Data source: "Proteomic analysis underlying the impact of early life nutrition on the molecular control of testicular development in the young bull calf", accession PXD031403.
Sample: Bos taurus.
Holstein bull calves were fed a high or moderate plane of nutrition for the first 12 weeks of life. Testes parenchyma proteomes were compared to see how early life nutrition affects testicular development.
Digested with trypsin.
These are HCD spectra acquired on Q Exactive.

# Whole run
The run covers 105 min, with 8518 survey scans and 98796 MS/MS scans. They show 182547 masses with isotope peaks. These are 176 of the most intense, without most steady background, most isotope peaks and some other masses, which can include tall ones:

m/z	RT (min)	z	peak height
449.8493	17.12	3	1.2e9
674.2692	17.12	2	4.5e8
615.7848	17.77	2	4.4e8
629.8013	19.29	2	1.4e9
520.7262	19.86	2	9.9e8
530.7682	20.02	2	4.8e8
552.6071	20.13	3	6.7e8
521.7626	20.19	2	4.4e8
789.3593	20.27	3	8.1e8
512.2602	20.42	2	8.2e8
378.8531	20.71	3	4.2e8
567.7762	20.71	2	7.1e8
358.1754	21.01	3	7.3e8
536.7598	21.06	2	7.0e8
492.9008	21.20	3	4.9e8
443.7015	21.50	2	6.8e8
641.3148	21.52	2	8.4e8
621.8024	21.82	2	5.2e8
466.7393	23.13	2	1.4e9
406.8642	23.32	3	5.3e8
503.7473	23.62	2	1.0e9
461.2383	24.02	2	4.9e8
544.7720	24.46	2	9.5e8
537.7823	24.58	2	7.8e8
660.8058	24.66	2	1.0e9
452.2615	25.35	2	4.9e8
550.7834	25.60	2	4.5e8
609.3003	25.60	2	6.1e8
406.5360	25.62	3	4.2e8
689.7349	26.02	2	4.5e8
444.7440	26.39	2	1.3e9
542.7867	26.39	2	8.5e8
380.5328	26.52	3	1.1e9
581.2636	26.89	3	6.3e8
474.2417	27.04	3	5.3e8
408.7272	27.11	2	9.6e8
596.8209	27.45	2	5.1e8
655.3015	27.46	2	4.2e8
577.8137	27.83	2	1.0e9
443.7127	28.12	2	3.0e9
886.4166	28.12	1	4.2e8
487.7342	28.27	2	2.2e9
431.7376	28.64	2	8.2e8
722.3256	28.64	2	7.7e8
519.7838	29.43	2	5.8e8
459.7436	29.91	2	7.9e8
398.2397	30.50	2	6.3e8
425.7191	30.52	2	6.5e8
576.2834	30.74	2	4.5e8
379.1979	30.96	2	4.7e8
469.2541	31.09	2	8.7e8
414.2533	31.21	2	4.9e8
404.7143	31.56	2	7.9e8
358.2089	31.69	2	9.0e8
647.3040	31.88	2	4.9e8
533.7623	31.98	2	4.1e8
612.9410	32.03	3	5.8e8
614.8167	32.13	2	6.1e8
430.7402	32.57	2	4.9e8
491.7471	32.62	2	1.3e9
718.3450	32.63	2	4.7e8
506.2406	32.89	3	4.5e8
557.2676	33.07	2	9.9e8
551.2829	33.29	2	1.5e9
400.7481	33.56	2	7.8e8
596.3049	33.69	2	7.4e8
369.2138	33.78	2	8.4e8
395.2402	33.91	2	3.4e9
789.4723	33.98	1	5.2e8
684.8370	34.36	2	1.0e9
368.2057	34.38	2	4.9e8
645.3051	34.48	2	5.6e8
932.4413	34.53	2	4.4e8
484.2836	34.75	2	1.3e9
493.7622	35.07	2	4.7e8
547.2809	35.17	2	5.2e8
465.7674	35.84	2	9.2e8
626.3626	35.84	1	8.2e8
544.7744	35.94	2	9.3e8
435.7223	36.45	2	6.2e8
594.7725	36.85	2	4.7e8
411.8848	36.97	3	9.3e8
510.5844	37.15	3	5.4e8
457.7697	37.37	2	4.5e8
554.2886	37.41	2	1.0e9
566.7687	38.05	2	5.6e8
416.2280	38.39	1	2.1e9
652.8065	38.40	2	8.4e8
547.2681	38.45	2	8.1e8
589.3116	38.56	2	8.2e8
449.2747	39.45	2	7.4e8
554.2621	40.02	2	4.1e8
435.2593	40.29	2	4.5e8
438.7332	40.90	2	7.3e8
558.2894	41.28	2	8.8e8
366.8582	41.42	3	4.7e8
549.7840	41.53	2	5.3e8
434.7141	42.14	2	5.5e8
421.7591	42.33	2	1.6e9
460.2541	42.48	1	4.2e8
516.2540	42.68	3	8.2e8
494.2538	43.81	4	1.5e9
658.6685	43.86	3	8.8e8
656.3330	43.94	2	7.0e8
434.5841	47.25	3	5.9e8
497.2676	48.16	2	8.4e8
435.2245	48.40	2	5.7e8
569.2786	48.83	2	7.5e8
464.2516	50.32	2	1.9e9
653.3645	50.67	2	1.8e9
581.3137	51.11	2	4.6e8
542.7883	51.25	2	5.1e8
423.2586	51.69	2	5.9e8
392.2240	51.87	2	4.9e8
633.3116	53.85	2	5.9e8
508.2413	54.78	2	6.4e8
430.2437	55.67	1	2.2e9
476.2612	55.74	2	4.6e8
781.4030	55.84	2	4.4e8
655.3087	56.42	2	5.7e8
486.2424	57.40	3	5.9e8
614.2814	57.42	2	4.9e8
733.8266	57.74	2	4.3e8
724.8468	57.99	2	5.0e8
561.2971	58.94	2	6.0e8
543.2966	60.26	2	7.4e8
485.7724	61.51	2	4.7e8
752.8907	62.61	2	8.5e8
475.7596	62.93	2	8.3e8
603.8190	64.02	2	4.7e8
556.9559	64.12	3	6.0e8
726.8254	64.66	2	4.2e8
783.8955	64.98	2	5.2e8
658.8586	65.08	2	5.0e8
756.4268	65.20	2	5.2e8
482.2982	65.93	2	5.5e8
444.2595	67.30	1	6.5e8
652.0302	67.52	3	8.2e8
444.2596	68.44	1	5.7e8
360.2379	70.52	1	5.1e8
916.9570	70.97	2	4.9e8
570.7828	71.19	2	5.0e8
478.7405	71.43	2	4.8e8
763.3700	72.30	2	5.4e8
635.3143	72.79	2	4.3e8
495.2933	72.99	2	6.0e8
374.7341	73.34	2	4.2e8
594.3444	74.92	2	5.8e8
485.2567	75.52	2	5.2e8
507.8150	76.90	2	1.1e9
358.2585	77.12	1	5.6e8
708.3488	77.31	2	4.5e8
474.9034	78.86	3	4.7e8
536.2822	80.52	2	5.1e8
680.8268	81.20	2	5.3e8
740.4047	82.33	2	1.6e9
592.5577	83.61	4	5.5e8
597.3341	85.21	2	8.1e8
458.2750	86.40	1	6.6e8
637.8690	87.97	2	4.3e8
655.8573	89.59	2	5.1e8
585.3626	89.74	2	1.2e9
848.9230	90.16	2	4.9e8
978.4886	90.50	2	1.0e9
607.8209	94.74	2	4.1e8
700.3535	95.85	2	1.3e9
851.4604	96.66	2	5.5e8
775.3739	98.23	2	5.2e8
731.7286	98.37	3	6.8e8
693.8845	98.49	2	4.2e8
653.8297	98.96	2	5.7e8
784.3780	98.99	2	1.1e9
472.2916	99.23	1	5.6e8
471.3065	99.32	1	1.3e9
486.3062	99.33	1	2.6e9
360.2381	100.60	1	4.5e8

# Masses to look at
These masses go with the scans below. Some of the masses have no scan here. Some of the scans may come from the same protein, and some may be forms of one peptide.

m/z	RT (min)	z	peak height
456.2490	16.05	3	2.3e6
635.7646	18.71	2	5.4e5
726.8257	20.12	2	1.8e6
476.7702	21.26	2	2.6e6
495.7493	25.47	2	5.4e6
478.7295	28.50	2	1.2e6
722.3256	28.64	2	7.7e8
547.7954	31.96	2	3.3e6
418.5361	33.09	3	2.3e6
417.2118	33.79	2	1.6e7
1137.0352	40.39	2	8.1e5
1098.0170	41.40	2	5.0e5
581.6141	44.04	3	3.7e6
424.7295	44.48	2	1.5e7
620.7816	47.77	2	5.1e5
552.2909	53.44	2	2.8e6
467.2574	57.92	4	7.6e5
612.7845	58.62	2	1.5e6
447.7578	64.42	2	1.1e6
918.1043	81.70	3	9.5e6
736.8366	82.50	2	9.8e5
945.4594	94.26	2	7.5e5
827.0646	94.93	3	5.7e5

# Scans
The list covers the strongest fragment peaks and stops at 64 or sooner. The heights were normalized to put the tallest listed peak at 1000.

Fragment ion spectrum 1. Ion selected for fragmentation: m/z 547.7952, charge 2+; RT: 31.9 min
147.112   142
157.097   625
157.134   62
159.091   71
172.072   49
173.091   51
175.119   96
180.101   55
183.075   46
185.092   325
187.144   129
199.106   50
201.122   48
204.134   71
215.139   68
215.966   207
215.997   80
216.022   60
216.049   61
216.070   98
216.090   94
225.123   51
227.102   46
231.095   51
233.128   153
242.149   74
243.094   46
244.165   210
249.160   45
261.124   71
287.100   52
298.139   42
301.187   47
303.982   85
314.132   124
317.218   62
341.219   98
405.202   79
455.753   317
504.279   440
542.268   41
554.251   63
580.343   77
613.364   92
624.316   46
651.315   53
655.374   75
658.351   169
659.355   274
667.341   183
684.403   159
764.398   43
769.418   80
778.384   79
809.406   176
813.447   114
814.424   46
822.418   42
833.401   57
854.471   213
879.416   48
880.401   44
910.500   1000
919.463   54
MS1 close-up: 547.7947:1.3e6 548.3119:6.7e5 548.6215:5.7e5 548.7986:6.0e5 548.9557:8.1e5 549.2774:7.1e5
Top hit: SPPEAGAQLPK
Match confidence: 99%
Source protein: G protein-coupled receptor 107 (GPR107, F1MT29)
Labelled peaks:
910.500: y9+
157.097: a2+
504.279: y10++
185.092: b2+
455.753: y9++
244.165: y2+
684.403: y7+
147.112: y1+
813.447: y8+
613.364: y6+
242.149: internal QL
199.106: internal PE-CO
227.102: internal PE
298.139: internal PEA

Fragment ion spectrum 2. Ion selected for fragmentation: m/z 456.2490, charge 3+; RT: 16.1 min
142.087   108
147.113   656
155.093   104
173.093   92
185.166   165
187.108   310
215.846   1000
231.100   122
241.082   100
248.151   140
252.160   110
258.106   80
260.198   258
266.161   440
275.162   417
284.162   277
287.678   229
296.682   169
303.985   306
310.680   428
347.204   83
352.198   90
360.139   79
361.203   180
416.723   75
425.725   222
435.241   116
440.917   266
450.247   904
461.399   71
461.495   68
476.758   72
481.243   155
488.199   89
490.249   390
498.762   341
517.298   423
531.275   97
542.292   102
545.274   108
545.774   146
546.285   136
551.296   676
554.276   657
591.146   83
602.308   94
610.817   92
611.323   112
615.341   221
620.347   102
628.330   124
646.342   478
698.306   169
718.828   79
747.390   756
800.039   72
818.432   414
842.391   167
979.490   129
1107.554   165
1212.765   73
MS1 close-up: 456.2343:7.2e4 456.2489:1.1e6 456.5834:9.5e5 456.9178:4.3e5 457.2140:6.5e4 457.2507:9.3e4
Top hit: HKPK(cm)ATEEQLK
Match confidence: 75%
Source protein: Albumin (ALB, P02769), if the peptide is right
Labelled peaks:
450.247: precursor-H2O+++
747.390: y6+
551.296: y9++
554.276: b9++
147.113: y1+
646.342: y5+
266.161: b2+
310.680: b5++
517.298: y4+
275.162: b4++
818.432: y7+
490.249: b8++
284.162: internal PK(cm)
260.198: y2+
425.725: b7++
615.341: y10++
361.203: b6++
1107.554: b9+
481.243: b8-H2O++
545.774: b9-H2O++ isotope
248.151: b2-H2O+
979.490: b8+
628.330: y5-H2O+
231.100: internal TE
611.323: b10++ isotope
545.274: b9-H2O++
542.292: y9-H2O++
620.347: b5+
602.308: b10-NH3++
173.093: internal AT
610.817: b10++
352.198: b6-H2O++
488.199: internal TEEQ
360.139: internal TEE
416.723: b7-H2O++

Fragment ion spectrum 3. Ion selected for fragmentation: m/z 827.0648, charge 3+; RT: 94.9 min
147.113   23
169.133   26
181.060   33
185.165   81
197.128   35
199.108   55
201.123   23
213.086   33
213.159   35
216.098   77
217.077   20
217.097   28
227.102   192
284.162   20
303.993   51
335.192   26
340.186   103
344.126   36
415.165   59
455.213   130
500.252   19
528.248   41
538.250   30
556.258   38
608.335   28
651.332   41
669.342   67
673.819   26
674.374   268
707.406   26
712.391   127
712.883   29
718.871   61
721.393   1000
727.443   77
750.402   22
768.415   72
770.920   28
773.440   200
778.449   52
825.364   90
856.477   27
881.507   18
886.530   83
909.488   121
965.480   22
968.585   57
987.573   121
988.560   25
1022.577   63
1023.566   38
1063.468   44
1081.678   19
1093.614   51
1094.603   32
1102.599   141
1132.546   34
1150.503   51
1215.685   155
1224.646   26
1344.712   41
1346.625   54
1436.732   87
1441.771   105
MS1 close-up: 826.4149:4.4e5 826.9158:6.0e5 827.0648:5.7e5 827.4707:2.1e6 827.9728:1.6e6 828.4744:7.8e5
Top hit: APPEDDSLPPIPVSPYEDEPWK isolated at M+1
Match confidence: 60%
Source protein: Small ribosomal subunit protein mS40 (MRPS18B, P82918), if the peptide is right
Labelled peaks:
825.364: b8+
1346.625: y11+
1150.503: y9+
1063.468: y8+
1132.546: b11+
673.819: y11++
147.113: y1+

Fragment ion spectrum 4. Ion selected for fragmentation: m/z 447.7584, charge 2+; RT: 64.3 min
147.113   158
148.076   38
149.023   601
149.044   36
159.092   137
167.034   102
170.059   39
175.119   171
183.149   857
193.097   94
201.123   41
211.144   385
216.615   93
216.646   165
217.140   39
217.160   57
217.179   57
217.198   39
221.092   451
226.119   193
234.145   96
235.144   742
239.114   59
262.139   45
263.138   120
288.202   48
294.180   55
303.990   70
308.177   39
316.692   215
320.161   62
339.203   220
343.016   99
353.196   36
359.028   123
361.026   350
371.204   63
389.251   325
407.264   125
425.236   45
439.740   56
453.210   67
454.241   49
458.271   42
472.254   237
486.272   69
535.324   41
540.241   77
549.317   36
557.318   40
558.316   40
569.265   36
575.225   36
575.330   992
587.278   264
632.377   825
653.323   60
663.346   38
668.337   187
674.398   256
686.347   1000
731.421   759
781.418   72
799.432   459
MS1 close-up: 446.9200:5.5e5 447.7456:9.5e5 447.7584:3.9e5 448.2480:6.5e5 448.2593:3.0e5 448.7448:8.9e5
Top hit: YVPQLFK
Match confidence: 98%
Source protein: NAD(P)(+)--arginine ADP-ribosyltransferase (ART3, A0AAF6DM57)
Labelled peaks:
632.377: y5+
235.144: a2+
316.692: y5++
147.113: y1+
407.264: y3+
263.138: b2+
294.180: y2+
535.324: y4+
308.177: y5-NH3++

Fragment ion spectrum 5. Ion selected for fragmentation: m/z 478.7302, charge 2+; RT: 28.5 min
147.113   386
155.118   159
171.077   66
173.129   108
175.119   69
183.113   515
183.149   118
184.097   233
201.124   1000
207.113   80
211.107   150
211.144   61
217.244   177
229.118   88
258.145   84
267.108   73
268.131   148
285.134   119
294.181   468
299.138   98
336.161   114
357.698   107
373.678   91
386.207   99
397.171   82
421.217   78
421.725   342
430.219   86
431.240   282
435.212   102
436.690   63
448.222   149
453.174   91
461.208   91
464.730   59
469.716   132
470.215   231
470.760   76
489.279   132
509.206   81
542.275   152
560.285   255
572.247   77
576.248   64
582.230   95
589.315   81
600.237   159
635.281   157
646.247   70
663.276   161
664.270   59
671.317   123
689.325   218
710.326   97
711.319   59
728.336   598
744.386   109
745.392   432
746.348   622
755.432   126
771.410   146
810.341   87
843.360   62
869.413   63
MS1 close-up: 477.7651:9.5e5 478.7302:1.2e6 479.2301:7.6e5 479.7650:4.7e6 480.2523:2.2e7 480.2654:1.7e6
Top hit: D(-h2o)LGEEHFK
Match confidence: 85%
Source protein: Albumin (ALB, P02769)
Labelled peaks:
746.348: y6+
728.336: y6-H2O+
183.113: a2+
294.181: y2+
147.113: y1+
431.240: y3+
560.285: y4+
470.215: precursor-NH3++
689.325: y5+
663.276: b6+
635.281: a6+
542.275: y4-H2O+
211.107: b2+
268.131: b3+
671.317: y5-H2O+
285.134: internal HF
336.161: y5-H2O++
373.678: y6++
453.174: internal GEEH
810.341: b7+
430.219: y7++
397.171: b4+
421.217: y7-H2O++
267.108: internal EH

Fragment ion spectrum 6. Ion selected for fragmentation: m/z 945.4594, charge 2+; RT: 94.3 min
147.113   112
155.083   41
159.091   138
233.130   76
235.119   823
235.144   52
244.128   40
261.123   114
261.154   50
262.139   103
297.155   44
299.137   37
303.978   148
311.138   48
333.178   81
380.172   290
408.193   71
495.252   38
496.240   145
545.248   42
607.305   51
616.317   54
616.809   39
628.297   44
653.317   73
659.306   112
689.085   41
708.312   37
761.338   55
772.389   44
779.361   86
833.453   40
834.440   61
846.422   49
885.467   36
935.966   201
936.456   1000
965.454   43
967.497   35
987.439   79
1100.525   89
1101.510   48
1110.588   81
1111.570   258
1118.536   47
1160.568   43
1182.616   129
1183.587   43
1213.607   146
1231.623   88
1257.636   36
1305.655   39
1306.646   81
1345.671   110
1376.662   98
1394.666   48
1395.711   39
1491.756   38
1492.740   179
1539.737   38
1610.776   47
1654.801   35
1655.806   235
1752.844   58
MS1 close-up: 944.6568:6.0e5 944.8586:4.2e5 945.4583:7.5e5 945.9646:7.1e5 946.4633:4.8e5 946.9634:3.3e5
Top hit: HPYFYAPELLYYAN(deam)K
Match confidence: 98%
Source protein: Albumin (ALB, P02769)
Labelled peaks:
936.456: precursor-H2O++
235.119: b2+
380.172: b3-H2O+
1111.570: y9+
1655.806: y13+
1492.740: y12+
1213.607: b10-H2O+
496.240: y4+
1182.616: y10+
261.123: internal PY
659.306: y5+
147.113: y1+
1345.671: y11+
262.139: y2+
1376.662: b11-H2O+
1100.525: b9-H2O+
1231.623: b10+
779.361: b6+
333.178: y3+
987.439: b8-H2O+
233.130: internal PY-CO
408.193: internal PYF
1752.844: y14+
761.338: b6-H2O+
616.317: b10++
607.305: b10-H2O++
1394.666: b11+
311.138: internal YF
1610.776: b13-H2O+
1118.536: b9+
772.389: y6+
545.248: b4+
244.128: y2-H2O+
1539.737: b12-H2O+
708.312: b5+
885.467: y7+

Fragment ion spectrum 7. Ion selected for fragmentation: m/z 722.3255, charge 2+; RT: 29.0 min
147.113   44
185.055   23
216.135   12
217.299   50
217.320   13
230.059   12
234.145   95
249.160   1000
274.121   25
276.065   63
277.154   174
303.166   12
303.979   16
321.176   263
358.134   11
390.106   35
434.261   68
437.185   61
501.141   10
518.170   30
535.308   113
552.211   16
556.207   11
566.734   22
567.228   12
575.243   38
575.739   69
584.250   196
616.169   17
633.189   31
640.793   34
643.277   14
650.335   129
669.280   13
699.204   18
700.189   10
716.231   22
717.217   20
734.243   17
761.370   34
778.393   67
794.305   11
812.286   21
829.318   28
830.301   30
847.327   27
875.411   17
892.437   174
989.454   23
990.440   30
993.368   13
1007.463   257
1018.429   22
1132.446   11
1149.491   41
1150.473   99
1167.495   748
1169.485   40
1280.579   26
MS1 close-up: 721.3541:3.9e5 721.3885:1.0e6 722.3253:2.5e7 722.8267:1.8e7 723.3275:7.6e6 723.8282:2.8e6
Top hit: YIC(cam)DNQDTISSK
Match confidence: 99%
Source protein: Albumin (ALB, P02769)
Labelled peaks:
249.160: a2+
1167.495: y10+
321.176: y3+
1007.463: y9+
584.250: y10++
892.437: y8+
277.154: b2+
650.335: y6+
535.308: y5+
1150.473: y10-NH3+
234.145: y2+
575.739: y10-NH3++
434.261: y4+
778.393: y7+
276.065: internal C(cam)D
437.185: b3+
147.113: y1+
1149.491: y10-H2O+
575.243: y10-H2O++
390.106: internal C(cam)DN
761.370: y7-NH3+
640.793: y11++
990.440: y9-NH3+
518.170: internal C(cam)DNQ
1280.579: y11+
274.121: internal IC(cam)
989.454: y9-H2O+
875.411: y8-NH3+
552.211: b4+
993.368: b8-NH3+
216.135: y2-H2O+
303.166: y3-H2O+
358.134: internal DNQ

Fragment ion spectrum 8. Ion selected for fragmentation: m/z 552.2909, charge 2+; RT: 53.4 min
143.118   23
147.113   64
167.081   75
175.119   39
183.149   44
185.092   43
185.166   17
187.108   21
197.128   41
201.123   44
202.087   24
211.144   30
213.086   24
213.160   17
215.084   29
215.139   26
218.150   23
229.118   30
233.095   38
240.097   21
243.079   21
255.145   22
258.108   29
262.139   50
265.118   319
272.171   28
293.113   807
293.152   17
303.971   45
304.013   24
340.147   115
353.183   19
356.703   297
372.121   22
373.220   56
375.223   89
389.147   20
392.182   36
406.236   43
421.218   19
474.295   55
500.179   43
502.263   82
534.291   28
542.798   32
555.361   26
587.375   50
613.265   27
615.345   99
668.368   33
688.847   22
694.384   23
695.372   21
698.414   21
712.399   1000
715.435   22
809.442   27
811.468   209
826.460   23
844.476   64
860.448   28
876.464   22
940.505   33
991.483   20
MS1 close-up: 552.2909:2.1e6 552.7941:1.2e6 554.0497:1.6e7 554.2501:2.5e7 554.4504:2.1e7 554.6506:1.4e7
Top hit: YEVPLETPR
Match confidence: 99%
Source protein: Lysosomal alpha-glucosidase (GAA, Q9MYM4)
Labelled peaks:
712.399: y6+
293.113: b2+
265.118: a2+
356.703: y6++
811.468: y7+
615.345: y5+
502.263: y4+
373.220: y3+
201.123: internal EV-CO
183.149: internal PL-CO
406.236: y7++
197.128: internal VP
175.119: y1+
392.182: b3+
940.505: y8+
229.118: internal EV
211.144: internal PL
272.171: y2+
694.384: y6-H2O+
255.145: y2-NH3+
695.372: y6-NH3+
Likely co-fragmented peptide: EMEQLVLDK, charge 2, m/z 552.79; its peaks: y1+ 147.113, y2+ 262.139, y3+ 375.223, y4+ 474.295, y5+ 587.375, y6+ 715.435, y7+ 844.476

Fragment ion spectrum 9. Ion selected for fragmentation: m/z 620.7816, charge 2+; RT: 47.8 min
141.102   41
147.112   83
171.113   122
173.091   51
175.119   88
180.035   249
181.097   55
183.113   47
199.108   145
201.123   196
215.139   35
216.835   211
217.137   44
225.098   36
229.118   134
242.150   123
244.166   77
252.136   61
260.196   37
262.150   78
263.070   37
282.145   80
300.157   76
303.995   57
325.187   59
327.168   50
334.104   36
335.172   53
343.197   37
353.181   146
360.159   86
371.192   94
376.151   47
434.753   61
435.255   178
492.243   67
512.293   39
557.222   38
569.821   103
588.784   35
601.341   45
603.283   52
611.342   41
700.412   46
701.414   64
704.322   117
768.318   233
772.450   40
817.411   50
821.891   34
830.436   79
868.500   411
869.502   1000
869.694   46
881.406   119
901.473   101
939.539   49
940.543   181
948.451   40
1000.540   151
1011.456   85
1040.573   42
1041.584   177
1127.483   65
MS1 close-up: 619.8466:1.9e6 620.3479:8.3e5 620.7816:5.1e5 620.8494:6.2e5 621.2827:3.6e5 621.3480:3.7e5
Top hit: LDMLM(ox)ETESR
Match confidence: 99%
Source protein: Lysosomal alpha-glucosidase (GAA, Q9MYM4)
Labelled peaks:
768.318: y6+
201.123: a2+
229.118: b2+
881.406: y7+
704.322: y6-CH4SO+
175.119: y1+
360.159: b3+
262.150: y2+
492.243: y4+
1127.483: y9+
603.283: y5-H2O+
817.411: y7-CH4SO+
376.151: y6-NH3++
948.451: y8-CH4SO+
588.784: precursor-CH4SO++
Likely co-fragmented peptide: TPTAPAVNLAGAR, charge 2, m/z 619.85; its peaks: b2+ 199.108, b3+ 300.157, b4+ 371.192, y6+ 601.341, y7+ 700.412, y9+ 868.500, y10+ 939.539

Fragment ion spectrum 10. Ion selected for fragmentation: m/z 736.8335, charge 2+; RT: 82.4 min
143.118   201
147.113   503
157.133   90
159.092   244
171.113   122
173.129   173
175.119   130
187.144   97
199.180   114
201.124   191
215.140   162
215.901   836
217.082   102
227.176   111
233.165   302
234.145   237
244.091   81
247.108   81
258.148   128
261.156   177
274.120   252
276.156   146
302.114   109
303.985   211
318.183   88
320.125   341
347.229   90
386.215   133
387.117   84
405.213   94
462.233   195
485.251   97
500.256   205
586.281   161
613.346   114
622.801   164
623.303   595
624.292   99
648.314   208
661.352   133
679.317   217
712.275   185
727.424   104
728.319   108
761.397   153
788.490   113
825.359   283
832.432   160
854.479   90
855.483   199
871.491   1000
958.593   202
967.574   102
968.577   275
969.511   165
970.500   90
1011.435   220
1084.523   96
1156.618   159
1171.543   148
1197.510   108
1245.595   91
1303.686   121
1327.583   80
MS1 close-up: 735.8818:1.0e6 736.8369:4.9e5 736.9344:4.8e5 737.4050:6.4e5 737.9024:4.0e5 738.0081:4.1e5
Top hit: DWSDHALWWEK
Match confidence: 99%
Source protein: FERM domain containing kindlin 2 (FERMT2, A0AAA9SXS5)
Labelled peaks:
147.113: y1+
825.359: b7+
274.120: a2+
159.092: immonium W
1011.435: b8+
679.317: y10++
648.314: y4+
462.233: y3+
712.275: b6+
586.281: y9++
832.432: y6+
761.397: y5+
1171.543: y9+
276.156: y2+
258.148: y2-H2O+
302.114: b2+
728.319: precursor-NH3++
1197.510: b9+
485.251: y7++
1084.523: y8+
Likely co-fragmented peptide: AVFGDLPLGAGTVEK, charge 2, m/z 737.40; its peaks: b2+ 171.113, b3+ 318.183, y7+ 661.352, y9+ 871.491, y12+ 1156.618, y13+ 1303.686

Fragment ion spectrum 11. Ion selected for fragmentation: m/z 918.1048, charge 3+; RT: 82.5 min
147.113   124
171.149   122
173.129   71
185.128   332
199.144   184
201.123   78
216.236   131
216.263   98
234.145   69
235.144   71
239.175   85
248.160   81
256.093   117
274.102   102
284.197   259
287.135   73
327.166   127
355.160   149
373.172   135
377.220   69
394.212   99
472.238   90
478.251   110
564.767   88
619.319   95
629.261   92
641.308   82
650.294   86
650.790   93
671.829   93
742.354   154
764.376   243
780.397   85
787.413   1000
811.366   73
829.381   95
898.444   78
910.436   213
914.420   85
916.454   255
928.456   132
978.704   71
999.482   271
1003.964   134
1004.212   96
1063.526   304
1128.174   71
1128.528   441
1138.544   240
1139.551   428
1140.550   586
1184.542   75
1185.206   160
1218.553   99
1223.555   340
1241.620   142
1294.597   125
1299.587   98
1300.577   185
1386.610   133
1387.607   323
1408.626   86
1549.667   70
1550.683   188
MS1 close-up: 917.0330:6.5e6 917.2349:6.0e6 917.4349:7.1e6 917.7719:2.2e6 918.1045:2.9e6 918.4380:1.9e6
Top hit: not identified

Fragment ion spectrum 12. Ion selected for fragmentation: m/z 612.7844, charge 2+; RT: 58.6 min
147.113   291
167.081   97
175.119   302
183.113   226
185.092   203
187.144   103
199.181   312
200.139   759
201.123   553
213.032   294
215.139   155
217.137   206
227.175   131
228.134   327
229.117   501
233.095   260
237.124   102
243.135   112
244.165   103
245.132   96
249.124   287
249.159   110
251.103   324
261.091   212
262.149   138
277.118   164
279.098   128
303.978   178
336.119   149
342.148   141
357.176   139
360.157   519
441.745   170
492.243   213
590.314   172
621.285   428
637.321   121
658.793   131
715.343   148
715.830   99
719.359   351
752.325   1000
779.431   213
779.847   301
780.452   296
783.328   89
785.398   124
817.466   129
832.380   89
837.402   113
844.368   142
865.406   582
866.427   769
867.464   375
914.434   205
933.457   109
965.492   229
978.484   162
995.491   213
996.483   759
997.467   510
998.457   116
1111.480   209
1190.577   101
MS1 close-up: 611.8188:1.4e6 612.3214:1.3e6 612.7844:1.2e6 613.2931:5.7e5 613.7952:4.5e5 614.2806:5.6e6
Against scan 9, the neutral mass is about 15.99 Da lighter. Shared peaks include scan 9's b2+, b3+, y1+, y2+ and y4+. Moved by the same mass: that scan's y6+ to 752.325, y7+ to 865.406, y9+ to 1111.480.
Top hit: LDMLMETESR
Match confidence: 99%
Source protein: Lysosomal alpha-glucosidase (GAA, Q9MYM4)
Labelled peaks:
752.325: y6+
865.406: y7+
201.123: a2+
360.157: b3+
229.117: b2+
621.285: y5+
175.119: y1+
492.243: y4+
1111.480: y9+
342.148: b3-H2O+
262.149: y2+

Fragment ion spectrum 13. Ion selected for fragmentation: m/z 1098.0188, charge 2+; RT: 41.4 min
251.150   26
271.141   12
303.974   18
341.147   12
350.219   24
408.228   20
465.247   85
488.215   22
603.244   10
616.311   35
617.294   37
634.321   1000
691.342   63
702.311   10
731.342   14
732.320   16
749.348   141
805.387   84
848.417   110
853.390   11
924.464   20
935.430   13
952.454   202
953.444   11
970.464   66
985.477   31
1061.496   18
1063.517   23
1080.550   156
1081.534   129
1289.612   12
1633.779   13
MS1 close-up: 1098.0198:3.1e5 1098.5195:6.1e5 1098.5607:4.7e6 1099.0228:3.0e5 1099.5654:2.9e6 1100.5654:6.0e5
Top hit: unknown

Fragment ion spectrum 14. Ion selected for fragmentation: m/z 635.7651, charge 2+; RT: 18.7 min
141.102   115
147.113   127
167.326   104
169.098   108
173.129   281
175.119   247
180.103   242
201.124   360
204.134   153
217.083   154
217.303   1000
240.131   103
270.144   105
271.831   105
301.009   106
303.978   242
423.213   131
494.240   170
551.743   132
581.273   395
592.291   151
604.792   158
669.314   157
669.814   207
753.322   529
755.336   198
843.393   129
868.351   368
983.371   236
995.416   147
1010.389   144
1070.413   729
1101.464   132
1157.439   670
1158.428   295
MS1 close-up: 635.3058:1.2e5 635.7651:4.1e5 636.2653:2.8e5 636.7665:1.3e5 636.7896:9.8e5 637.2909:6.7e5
Top hit: ISSDDGDSSTMR
Match confidence: 99%
Source protein: Nipped-B protein (NIPBL, E1BKC4)
Labelled peaks:
1070.413: y10+
1157.439: y11+
753.322: y7+
581.273: y5+
868.351: y8+
201.124: b2+
173.129: a2+
175.119: y1+
983.371: y9+
494.240: y4+
270.144: b3-H2O+

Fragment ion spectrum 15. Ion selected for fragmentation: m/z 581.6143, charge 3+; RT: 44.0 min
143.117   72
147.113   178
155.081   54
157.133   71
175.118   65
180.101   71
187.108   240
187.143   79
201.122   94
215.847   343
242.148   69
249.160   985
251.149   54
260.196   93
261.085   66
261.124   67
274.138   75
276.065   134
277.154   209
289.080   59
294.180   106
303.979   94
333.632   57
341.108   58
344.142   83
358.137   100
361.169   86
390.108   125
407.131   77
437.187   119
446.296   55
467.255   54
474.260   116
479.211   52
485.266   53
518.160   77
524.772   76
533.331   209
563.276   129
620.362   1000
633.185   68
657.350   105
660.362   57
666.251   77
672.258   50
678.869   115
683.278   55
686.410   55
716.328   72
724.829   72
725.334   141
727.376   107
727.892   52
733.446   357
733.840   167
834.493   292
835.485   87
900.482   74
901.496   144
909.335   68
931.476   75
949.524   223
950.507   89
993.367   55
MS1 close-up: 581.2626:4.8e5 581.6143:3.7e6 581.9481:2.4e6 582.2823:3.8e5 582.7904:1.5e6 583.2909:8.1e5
Against scan 7, this peptide measures about 299.18 Da heavier. Shared peaks include scan 7's b2+, b3+ and y1+. Moved by the same mass: that scan's y2+ to 533.331 (y4+ here), y3+ to 620.362 (y5+ here), y4+ to 733.446 (y6+ here), y5+ to 834.493 (y7+ here), y6+ to 949.524 (y8+ here).
Top hit: YIC(cam)DNQDTISSK(cm)LK
Match confidence: 75%
Source protein: Albumin (ALB, P02769), if the peptide is right
Labelled peaks:
620.362: y5+
249.160: a2+
733.446: y6+
834.493: y7+
949.524: y8+
277.154: b2+
533.331: y4+
147.113: y1+
733.840: y12++
725.334: y12-NH3++
276.065: internal C(cam)D
390.108: internal C(cam)DN
437.187: b3+
358.137: internal DNQ
201.122: internal IS
260.196: y2+
361.169: internal SSK(cm)
666.251: b5+
274.138: internal SK(cm)
724.829: y12-H2O++
909.335: b7+
993.367: b8-NH3+
446.296: y3+

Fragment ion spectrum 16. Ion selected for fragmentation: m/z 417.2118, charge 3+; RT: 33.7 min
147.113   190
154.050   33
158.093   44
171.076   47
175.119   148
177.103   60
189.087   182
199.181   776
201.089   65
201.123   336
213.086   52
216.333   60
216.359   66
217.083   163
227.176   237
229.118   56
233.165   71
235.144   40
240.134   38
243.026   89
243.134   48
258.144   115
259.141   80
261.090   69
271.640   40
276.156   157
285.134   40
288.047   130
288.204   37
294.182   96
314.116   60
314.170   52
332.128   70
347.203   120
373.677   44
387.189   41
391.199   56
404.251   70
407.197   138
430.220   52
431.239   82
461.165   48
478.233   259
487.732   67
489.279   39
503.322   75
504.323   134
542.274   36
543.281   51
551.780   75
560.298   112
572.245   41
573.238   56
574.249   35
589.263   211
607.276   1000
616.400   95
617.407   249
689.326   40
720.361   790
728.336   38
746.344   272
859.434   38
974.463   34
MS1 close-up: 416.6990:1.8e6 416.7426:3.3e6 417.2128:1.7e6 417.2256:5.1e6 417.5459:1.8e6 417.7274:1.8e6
Against scan 5, the neutral mass is about 293.17 Da heavier. Recurring here: scan 5's y1+, y2+, y3+, y5+, y6+, y6++ and y7++.
Top hit: FKDLGEEHFK
Match confidence: 99%
Source protein: Albumin (ALB, P02769)
Labelled peaks:
746.344: y6+
147.113: y1+
294.182: y2+
431.239: y3+
259.141: b2-NH3+
551.780: y9++
487.732: y8++
391.199: b3+
430.220: y7++
373.677: y6++
689.326: y5+
271.640: y4-H2O++
728.336: y6-H2O+
859.434: y7+
542.274: y4-H2O+
974.463: y8+

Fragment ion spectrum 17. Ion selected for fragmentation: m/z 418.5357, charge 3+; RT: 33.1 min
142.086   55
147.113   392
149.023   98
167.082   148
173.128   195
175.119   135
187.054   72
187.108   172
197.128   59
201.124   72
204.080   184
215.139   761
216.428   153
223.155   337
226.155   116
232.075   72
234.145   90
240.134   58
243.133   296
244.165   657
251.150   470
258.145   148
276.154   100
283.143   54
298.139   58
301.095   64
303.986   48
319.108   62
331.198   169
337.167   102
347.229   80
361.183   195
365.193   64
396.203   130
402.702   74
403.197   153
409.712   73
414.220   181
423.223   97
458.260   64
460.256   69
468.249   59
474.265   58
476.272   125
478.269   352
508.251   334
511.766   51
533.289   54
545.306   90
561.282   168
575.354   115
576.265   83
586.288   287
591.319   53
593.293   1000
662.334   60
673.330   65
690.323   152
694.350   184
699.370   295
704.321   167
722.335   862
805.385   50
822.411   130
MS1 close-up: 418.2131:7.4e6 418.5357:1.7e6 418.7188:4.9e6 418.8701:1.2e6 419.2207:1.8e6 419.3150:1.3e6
Top hit: C(cam)ASIQK(cm)FGER
Match confidence: 55%
Close rivals: C(cam)ASLQK(cm)FGER, 15%
I/L variants: identical fragment masses.
Source protein: Albumin (ALB, P02769), if the peptide is right
Labelled peaks for the first candidate:
508.251: y4+
361.183: y3+
204.080: a2+
694.350: y5+
403.197: y6-NH3++
175.119: y1+
822.411: y6+
402.702: y6-H2O++
232.075: b2+
301.095: b3-H2O+
365.193: y9+++
319.108: b3+
468.249: y7++
511.766: y8++
805.385: y6-NH3+

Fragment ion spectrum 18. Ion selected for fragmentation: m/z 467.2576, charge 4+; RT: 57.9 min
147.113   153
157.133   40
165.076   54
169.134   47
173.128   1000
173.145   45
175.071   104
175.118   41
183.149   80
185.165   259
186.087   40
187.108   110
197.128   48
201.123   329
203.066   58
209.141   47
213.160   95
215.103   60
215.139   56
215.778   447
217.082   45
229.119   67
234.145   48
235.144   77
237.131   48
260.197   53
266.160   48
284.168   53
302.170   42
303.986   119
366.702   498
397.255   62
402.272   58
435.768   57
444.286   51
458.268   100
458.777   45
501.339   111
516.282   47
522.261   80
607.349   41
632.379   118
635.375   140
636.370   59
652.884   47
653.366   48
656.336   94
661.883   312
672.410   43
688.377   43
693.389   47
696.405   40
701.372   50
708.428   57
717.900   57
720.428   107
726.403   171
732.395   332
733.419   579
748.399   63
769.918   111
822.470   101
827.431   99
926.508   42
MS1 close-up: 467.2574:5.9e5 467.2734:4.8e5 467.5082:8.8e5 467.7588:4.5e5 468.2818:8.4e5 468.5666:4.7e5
Top hit: VLDSEGQLRLVGSDLHK
Match confidence: 99%
Source protein: EMILIN-1 (EMILIN1, E1BLS8)
Labelled peaks:
661.883: y12++
185.165: a2+
726.403: y13++
147.113: y1+
769.918: y14++
827.431: y15++
213.160: b2+
656.336: y6+
397.255: y3+
284.168: y2+
653.366: y12-NH3++
266.160: y2-H2O+

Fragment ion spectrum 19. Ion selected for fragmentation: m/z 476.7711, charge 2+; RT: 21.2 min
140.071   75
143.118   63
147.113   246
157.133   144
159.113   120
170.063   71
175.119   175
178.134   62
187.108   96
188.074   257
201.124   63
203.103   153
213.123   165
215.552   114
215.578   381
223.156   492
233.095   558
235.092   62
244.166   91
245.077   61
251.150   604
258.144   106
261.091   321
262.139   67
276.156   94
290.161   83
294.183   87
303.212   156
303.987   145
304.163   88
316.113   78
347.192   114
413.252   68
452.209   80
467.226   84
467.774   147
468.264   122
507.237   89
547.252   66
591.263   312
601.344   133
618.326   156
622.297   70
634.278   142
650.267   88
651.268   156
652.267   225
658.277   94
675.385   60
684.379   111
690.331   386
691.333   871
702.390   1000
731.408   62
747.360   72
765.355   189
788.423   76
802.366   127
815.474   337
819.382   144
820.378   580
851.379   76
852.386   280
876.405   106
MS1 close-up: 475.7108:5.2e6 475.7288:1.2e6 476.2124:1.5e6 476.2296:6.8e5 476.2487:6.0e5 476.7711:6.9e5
Top hit: HLTGQALGR
Match confidence: 95%
Source protein: EMILIN-1 (EMILIN1, E1BLS8)
Labelled peaks:
702.390: y7+
251.150: b2+
223.156: a2+
815.474: y8+
175.119: y1+
601.344: y6+
684.379: y7-H2O+

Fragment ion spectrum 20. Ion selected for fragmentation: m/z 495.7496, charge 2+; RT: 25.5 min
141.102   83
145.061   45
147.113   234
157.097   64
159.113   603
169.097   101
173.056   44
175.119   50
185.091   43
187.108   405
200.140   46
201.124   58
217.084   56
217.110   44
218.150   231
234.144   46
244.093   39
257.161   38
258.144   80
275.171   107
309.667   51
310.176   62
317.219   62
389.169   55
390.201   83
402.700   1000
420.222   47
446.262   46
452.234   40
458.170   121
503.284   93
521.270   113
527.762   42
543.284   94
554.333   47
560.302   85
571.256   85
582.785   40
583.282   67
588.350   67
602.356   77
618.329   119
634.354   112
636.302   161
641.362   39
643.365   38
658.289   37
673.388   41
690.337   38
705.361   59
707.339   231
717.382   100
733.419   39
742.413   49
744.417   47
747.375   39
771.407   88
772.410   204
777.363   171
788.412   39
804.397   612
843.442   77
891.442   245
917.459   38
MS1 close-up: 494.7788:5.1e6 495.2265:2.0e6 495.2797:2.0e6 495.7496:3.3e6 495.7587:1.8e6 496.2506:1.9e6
Top hit: SVPAC(cam)EISK
Match confidence: 99%
Source protein: Small ribosomal subunit protein mS31 (MRPS31, P82925)
Labelled peaks:
402.700: y7++
804.397: y7+
159.113: a2+
187.108: b2+
147.113: y1+
707.339: y6+
636.302: y5+
458.170: internal PAC(cam)E
169.097: b2-H2O+
571.256: internal PAC(cam)EI
201.124: internal IS
234.144: y2+
452.234: y8++
658.289: internal PAC(cam)EIS

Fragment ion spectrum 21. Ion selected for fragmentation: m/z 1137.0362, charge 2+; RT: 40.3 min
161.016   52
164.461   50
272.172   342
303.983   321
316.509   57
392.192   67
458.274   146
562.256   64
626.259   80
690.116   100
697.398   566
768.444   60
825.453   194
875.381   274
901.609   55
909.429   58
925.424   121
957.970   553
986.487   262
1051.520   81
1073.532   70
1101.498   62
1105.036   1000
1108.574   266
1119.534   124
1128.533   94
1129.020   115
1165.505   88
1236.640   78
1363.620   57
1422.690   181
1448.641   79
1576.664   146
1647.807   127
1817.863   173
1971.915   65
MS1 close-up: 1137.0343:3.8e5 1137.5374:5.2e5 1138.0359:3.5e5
Top hit: GPM(ox)GPP(ox)GPQGEQGPEGAPAASVPR
Match confidence: 45%
Close rivals: GP(ox)MGPP(ox)GPQGEQGPEGAPAASVPR, 25%
Same sequence; the site is what is uncertain.
Source protein: EMILIN-1 (EMILIN1, E1BLS8), if the peptide is right
Labelled peaks for the first candidate:
1105.036: precursor-CH4SO++
697.398: y7+
957.970: y20++
272.172: y2+
1108.574: y12+
986.487: y21++
825.453: y9+
1422.690: y15+
1817.863: y19+
1576.664: b17+
458.274: y4+
1647.807: y17+
1128.533: precursor-NH3++
1165.505: b12+
626.259: b7+
1236.640: y13+
392.192: b5-CH4SO+
1971.915: y21+
1101.498: b12-CH4SO+
768.444: y8+
909.429: y19++

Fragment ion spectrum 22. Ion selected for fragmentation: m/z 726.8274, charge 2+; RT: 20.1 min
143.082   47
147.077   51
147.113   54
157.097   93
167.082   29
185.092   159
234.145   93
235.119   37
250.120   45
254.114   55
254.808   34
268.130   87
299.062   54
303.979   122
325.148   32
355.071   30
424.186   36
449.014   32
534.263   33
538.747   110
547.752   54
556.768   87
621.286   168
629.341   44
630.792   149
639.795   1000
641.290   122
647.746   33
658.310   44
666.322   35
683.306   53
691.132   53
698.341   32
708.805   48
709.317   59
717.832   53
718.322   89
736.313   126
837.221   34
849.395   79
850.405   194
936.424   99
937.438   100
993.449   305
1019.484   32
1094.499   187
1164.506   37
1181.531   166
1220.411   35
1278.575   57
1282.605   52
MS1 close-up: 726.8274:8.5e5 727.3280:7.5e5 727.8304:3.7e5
Top hit: SSPSTGSLDSGNESK
Match confidence: 99%
Source protein: Arf-GAP with coiled-coil, ANK repeat and PH domain-containing protein (ACAP2, A0AAA9TC46)
Labelled peaks:
639.795: y13++
993.449: y10+
1094.499: y11+
621.286: y6+
1181.531: y12+
185.092: internal SP
630.792: y13-H2O++
736.313: y7+
538.747: y11-H2O++
936.424: y9+
157.097: internal SP-CO
234.145: y2+
849.395: y8+
1278.575: y13+
254.114: b3-H2O+
547.752: y11++
147.113: y1+
683.306: y14++
147.077: a2+
1164.506: y12-NH3+
167.082: internal SP-H2O

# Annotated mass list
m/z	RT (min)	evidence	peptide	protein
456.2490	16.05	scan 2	HKPK(cm)ATEEQLK (uncertain)	ALB, if the peptide is right
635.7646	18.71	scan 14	ISSDDGDSSTMR	NIPBL
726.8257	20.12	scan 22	SSPSTGSLDSGNESK	ACAP2
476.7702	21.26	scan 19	HLTGQALGR	EMILIN1
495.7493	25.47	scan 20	SVPAC(cam)EISK	MRPS31
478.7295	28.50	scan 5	D(-h2o)LGEEHFK	ALB
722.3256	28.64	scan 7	YIC(cam)DNQDTISSK	ALB
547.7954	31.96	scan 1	SPPEAGAQLPK	GPR107
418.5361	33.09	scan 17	C(cam)ASIQK(cm)FGER (uncertain)	ALB, if the peptide is right
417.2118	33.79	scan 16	FKDLGEEHFK	ALB
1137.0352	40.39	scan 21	GPM(ox)GPP(ox)GPQGEQGPEGAPAASVPR (only a guess)	EMILIN1, if the peptide is right
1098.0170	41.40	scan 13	unassigned	-
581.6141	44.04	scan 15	YIC(cam)DNQDTISSK(cm)LK (uncertain)	ALB, if the peptide is right
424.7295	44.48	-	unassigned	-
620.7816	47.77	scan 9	LDMLM(ox)ETESR	GAA
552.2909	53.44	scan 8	YEVPLETPR	GAA
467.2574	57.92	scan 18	VLDSEGQLRLVGSDLHK	EMILIN1
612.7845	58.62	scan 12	LDMLMETESR	GAA
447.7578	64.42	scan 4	YVPQLFK	ART3
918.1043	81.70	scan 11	unassigned	-
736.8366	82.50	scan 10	DWSDHALWWEK	FERMT2
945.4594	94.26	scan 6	HPYFYAPELLYYAN(deam)K	ALB
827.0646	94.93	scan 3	APPEDDSLPPIPVSPYEDEPWK isolated at M+1 (uncertain)	MRPS18B, if the peptide is right

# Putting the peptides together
- Scans 5, 6, 7 and 16: 4 peptides of Albumin (ALB, P02769). These scans cover residues 35-44, 169-183 and 286-297 of its 607 residues. Scans 2, 15 and 17 may belong here too.
- Scans 8, 9 and 12: 2 peptides of Lysosomal alpha-glucosidase (GAA, Q9MYM4). These scans cover residues 156-165 and 178-186 of its 937 residues.
- Scans 18 and 19: 2 peptides of EMILIN-1 (EMILIN1, E1BLS8). These scans cover residues 349-357 and 514-530 of its 1026 residues. Scan 21 may belong here too.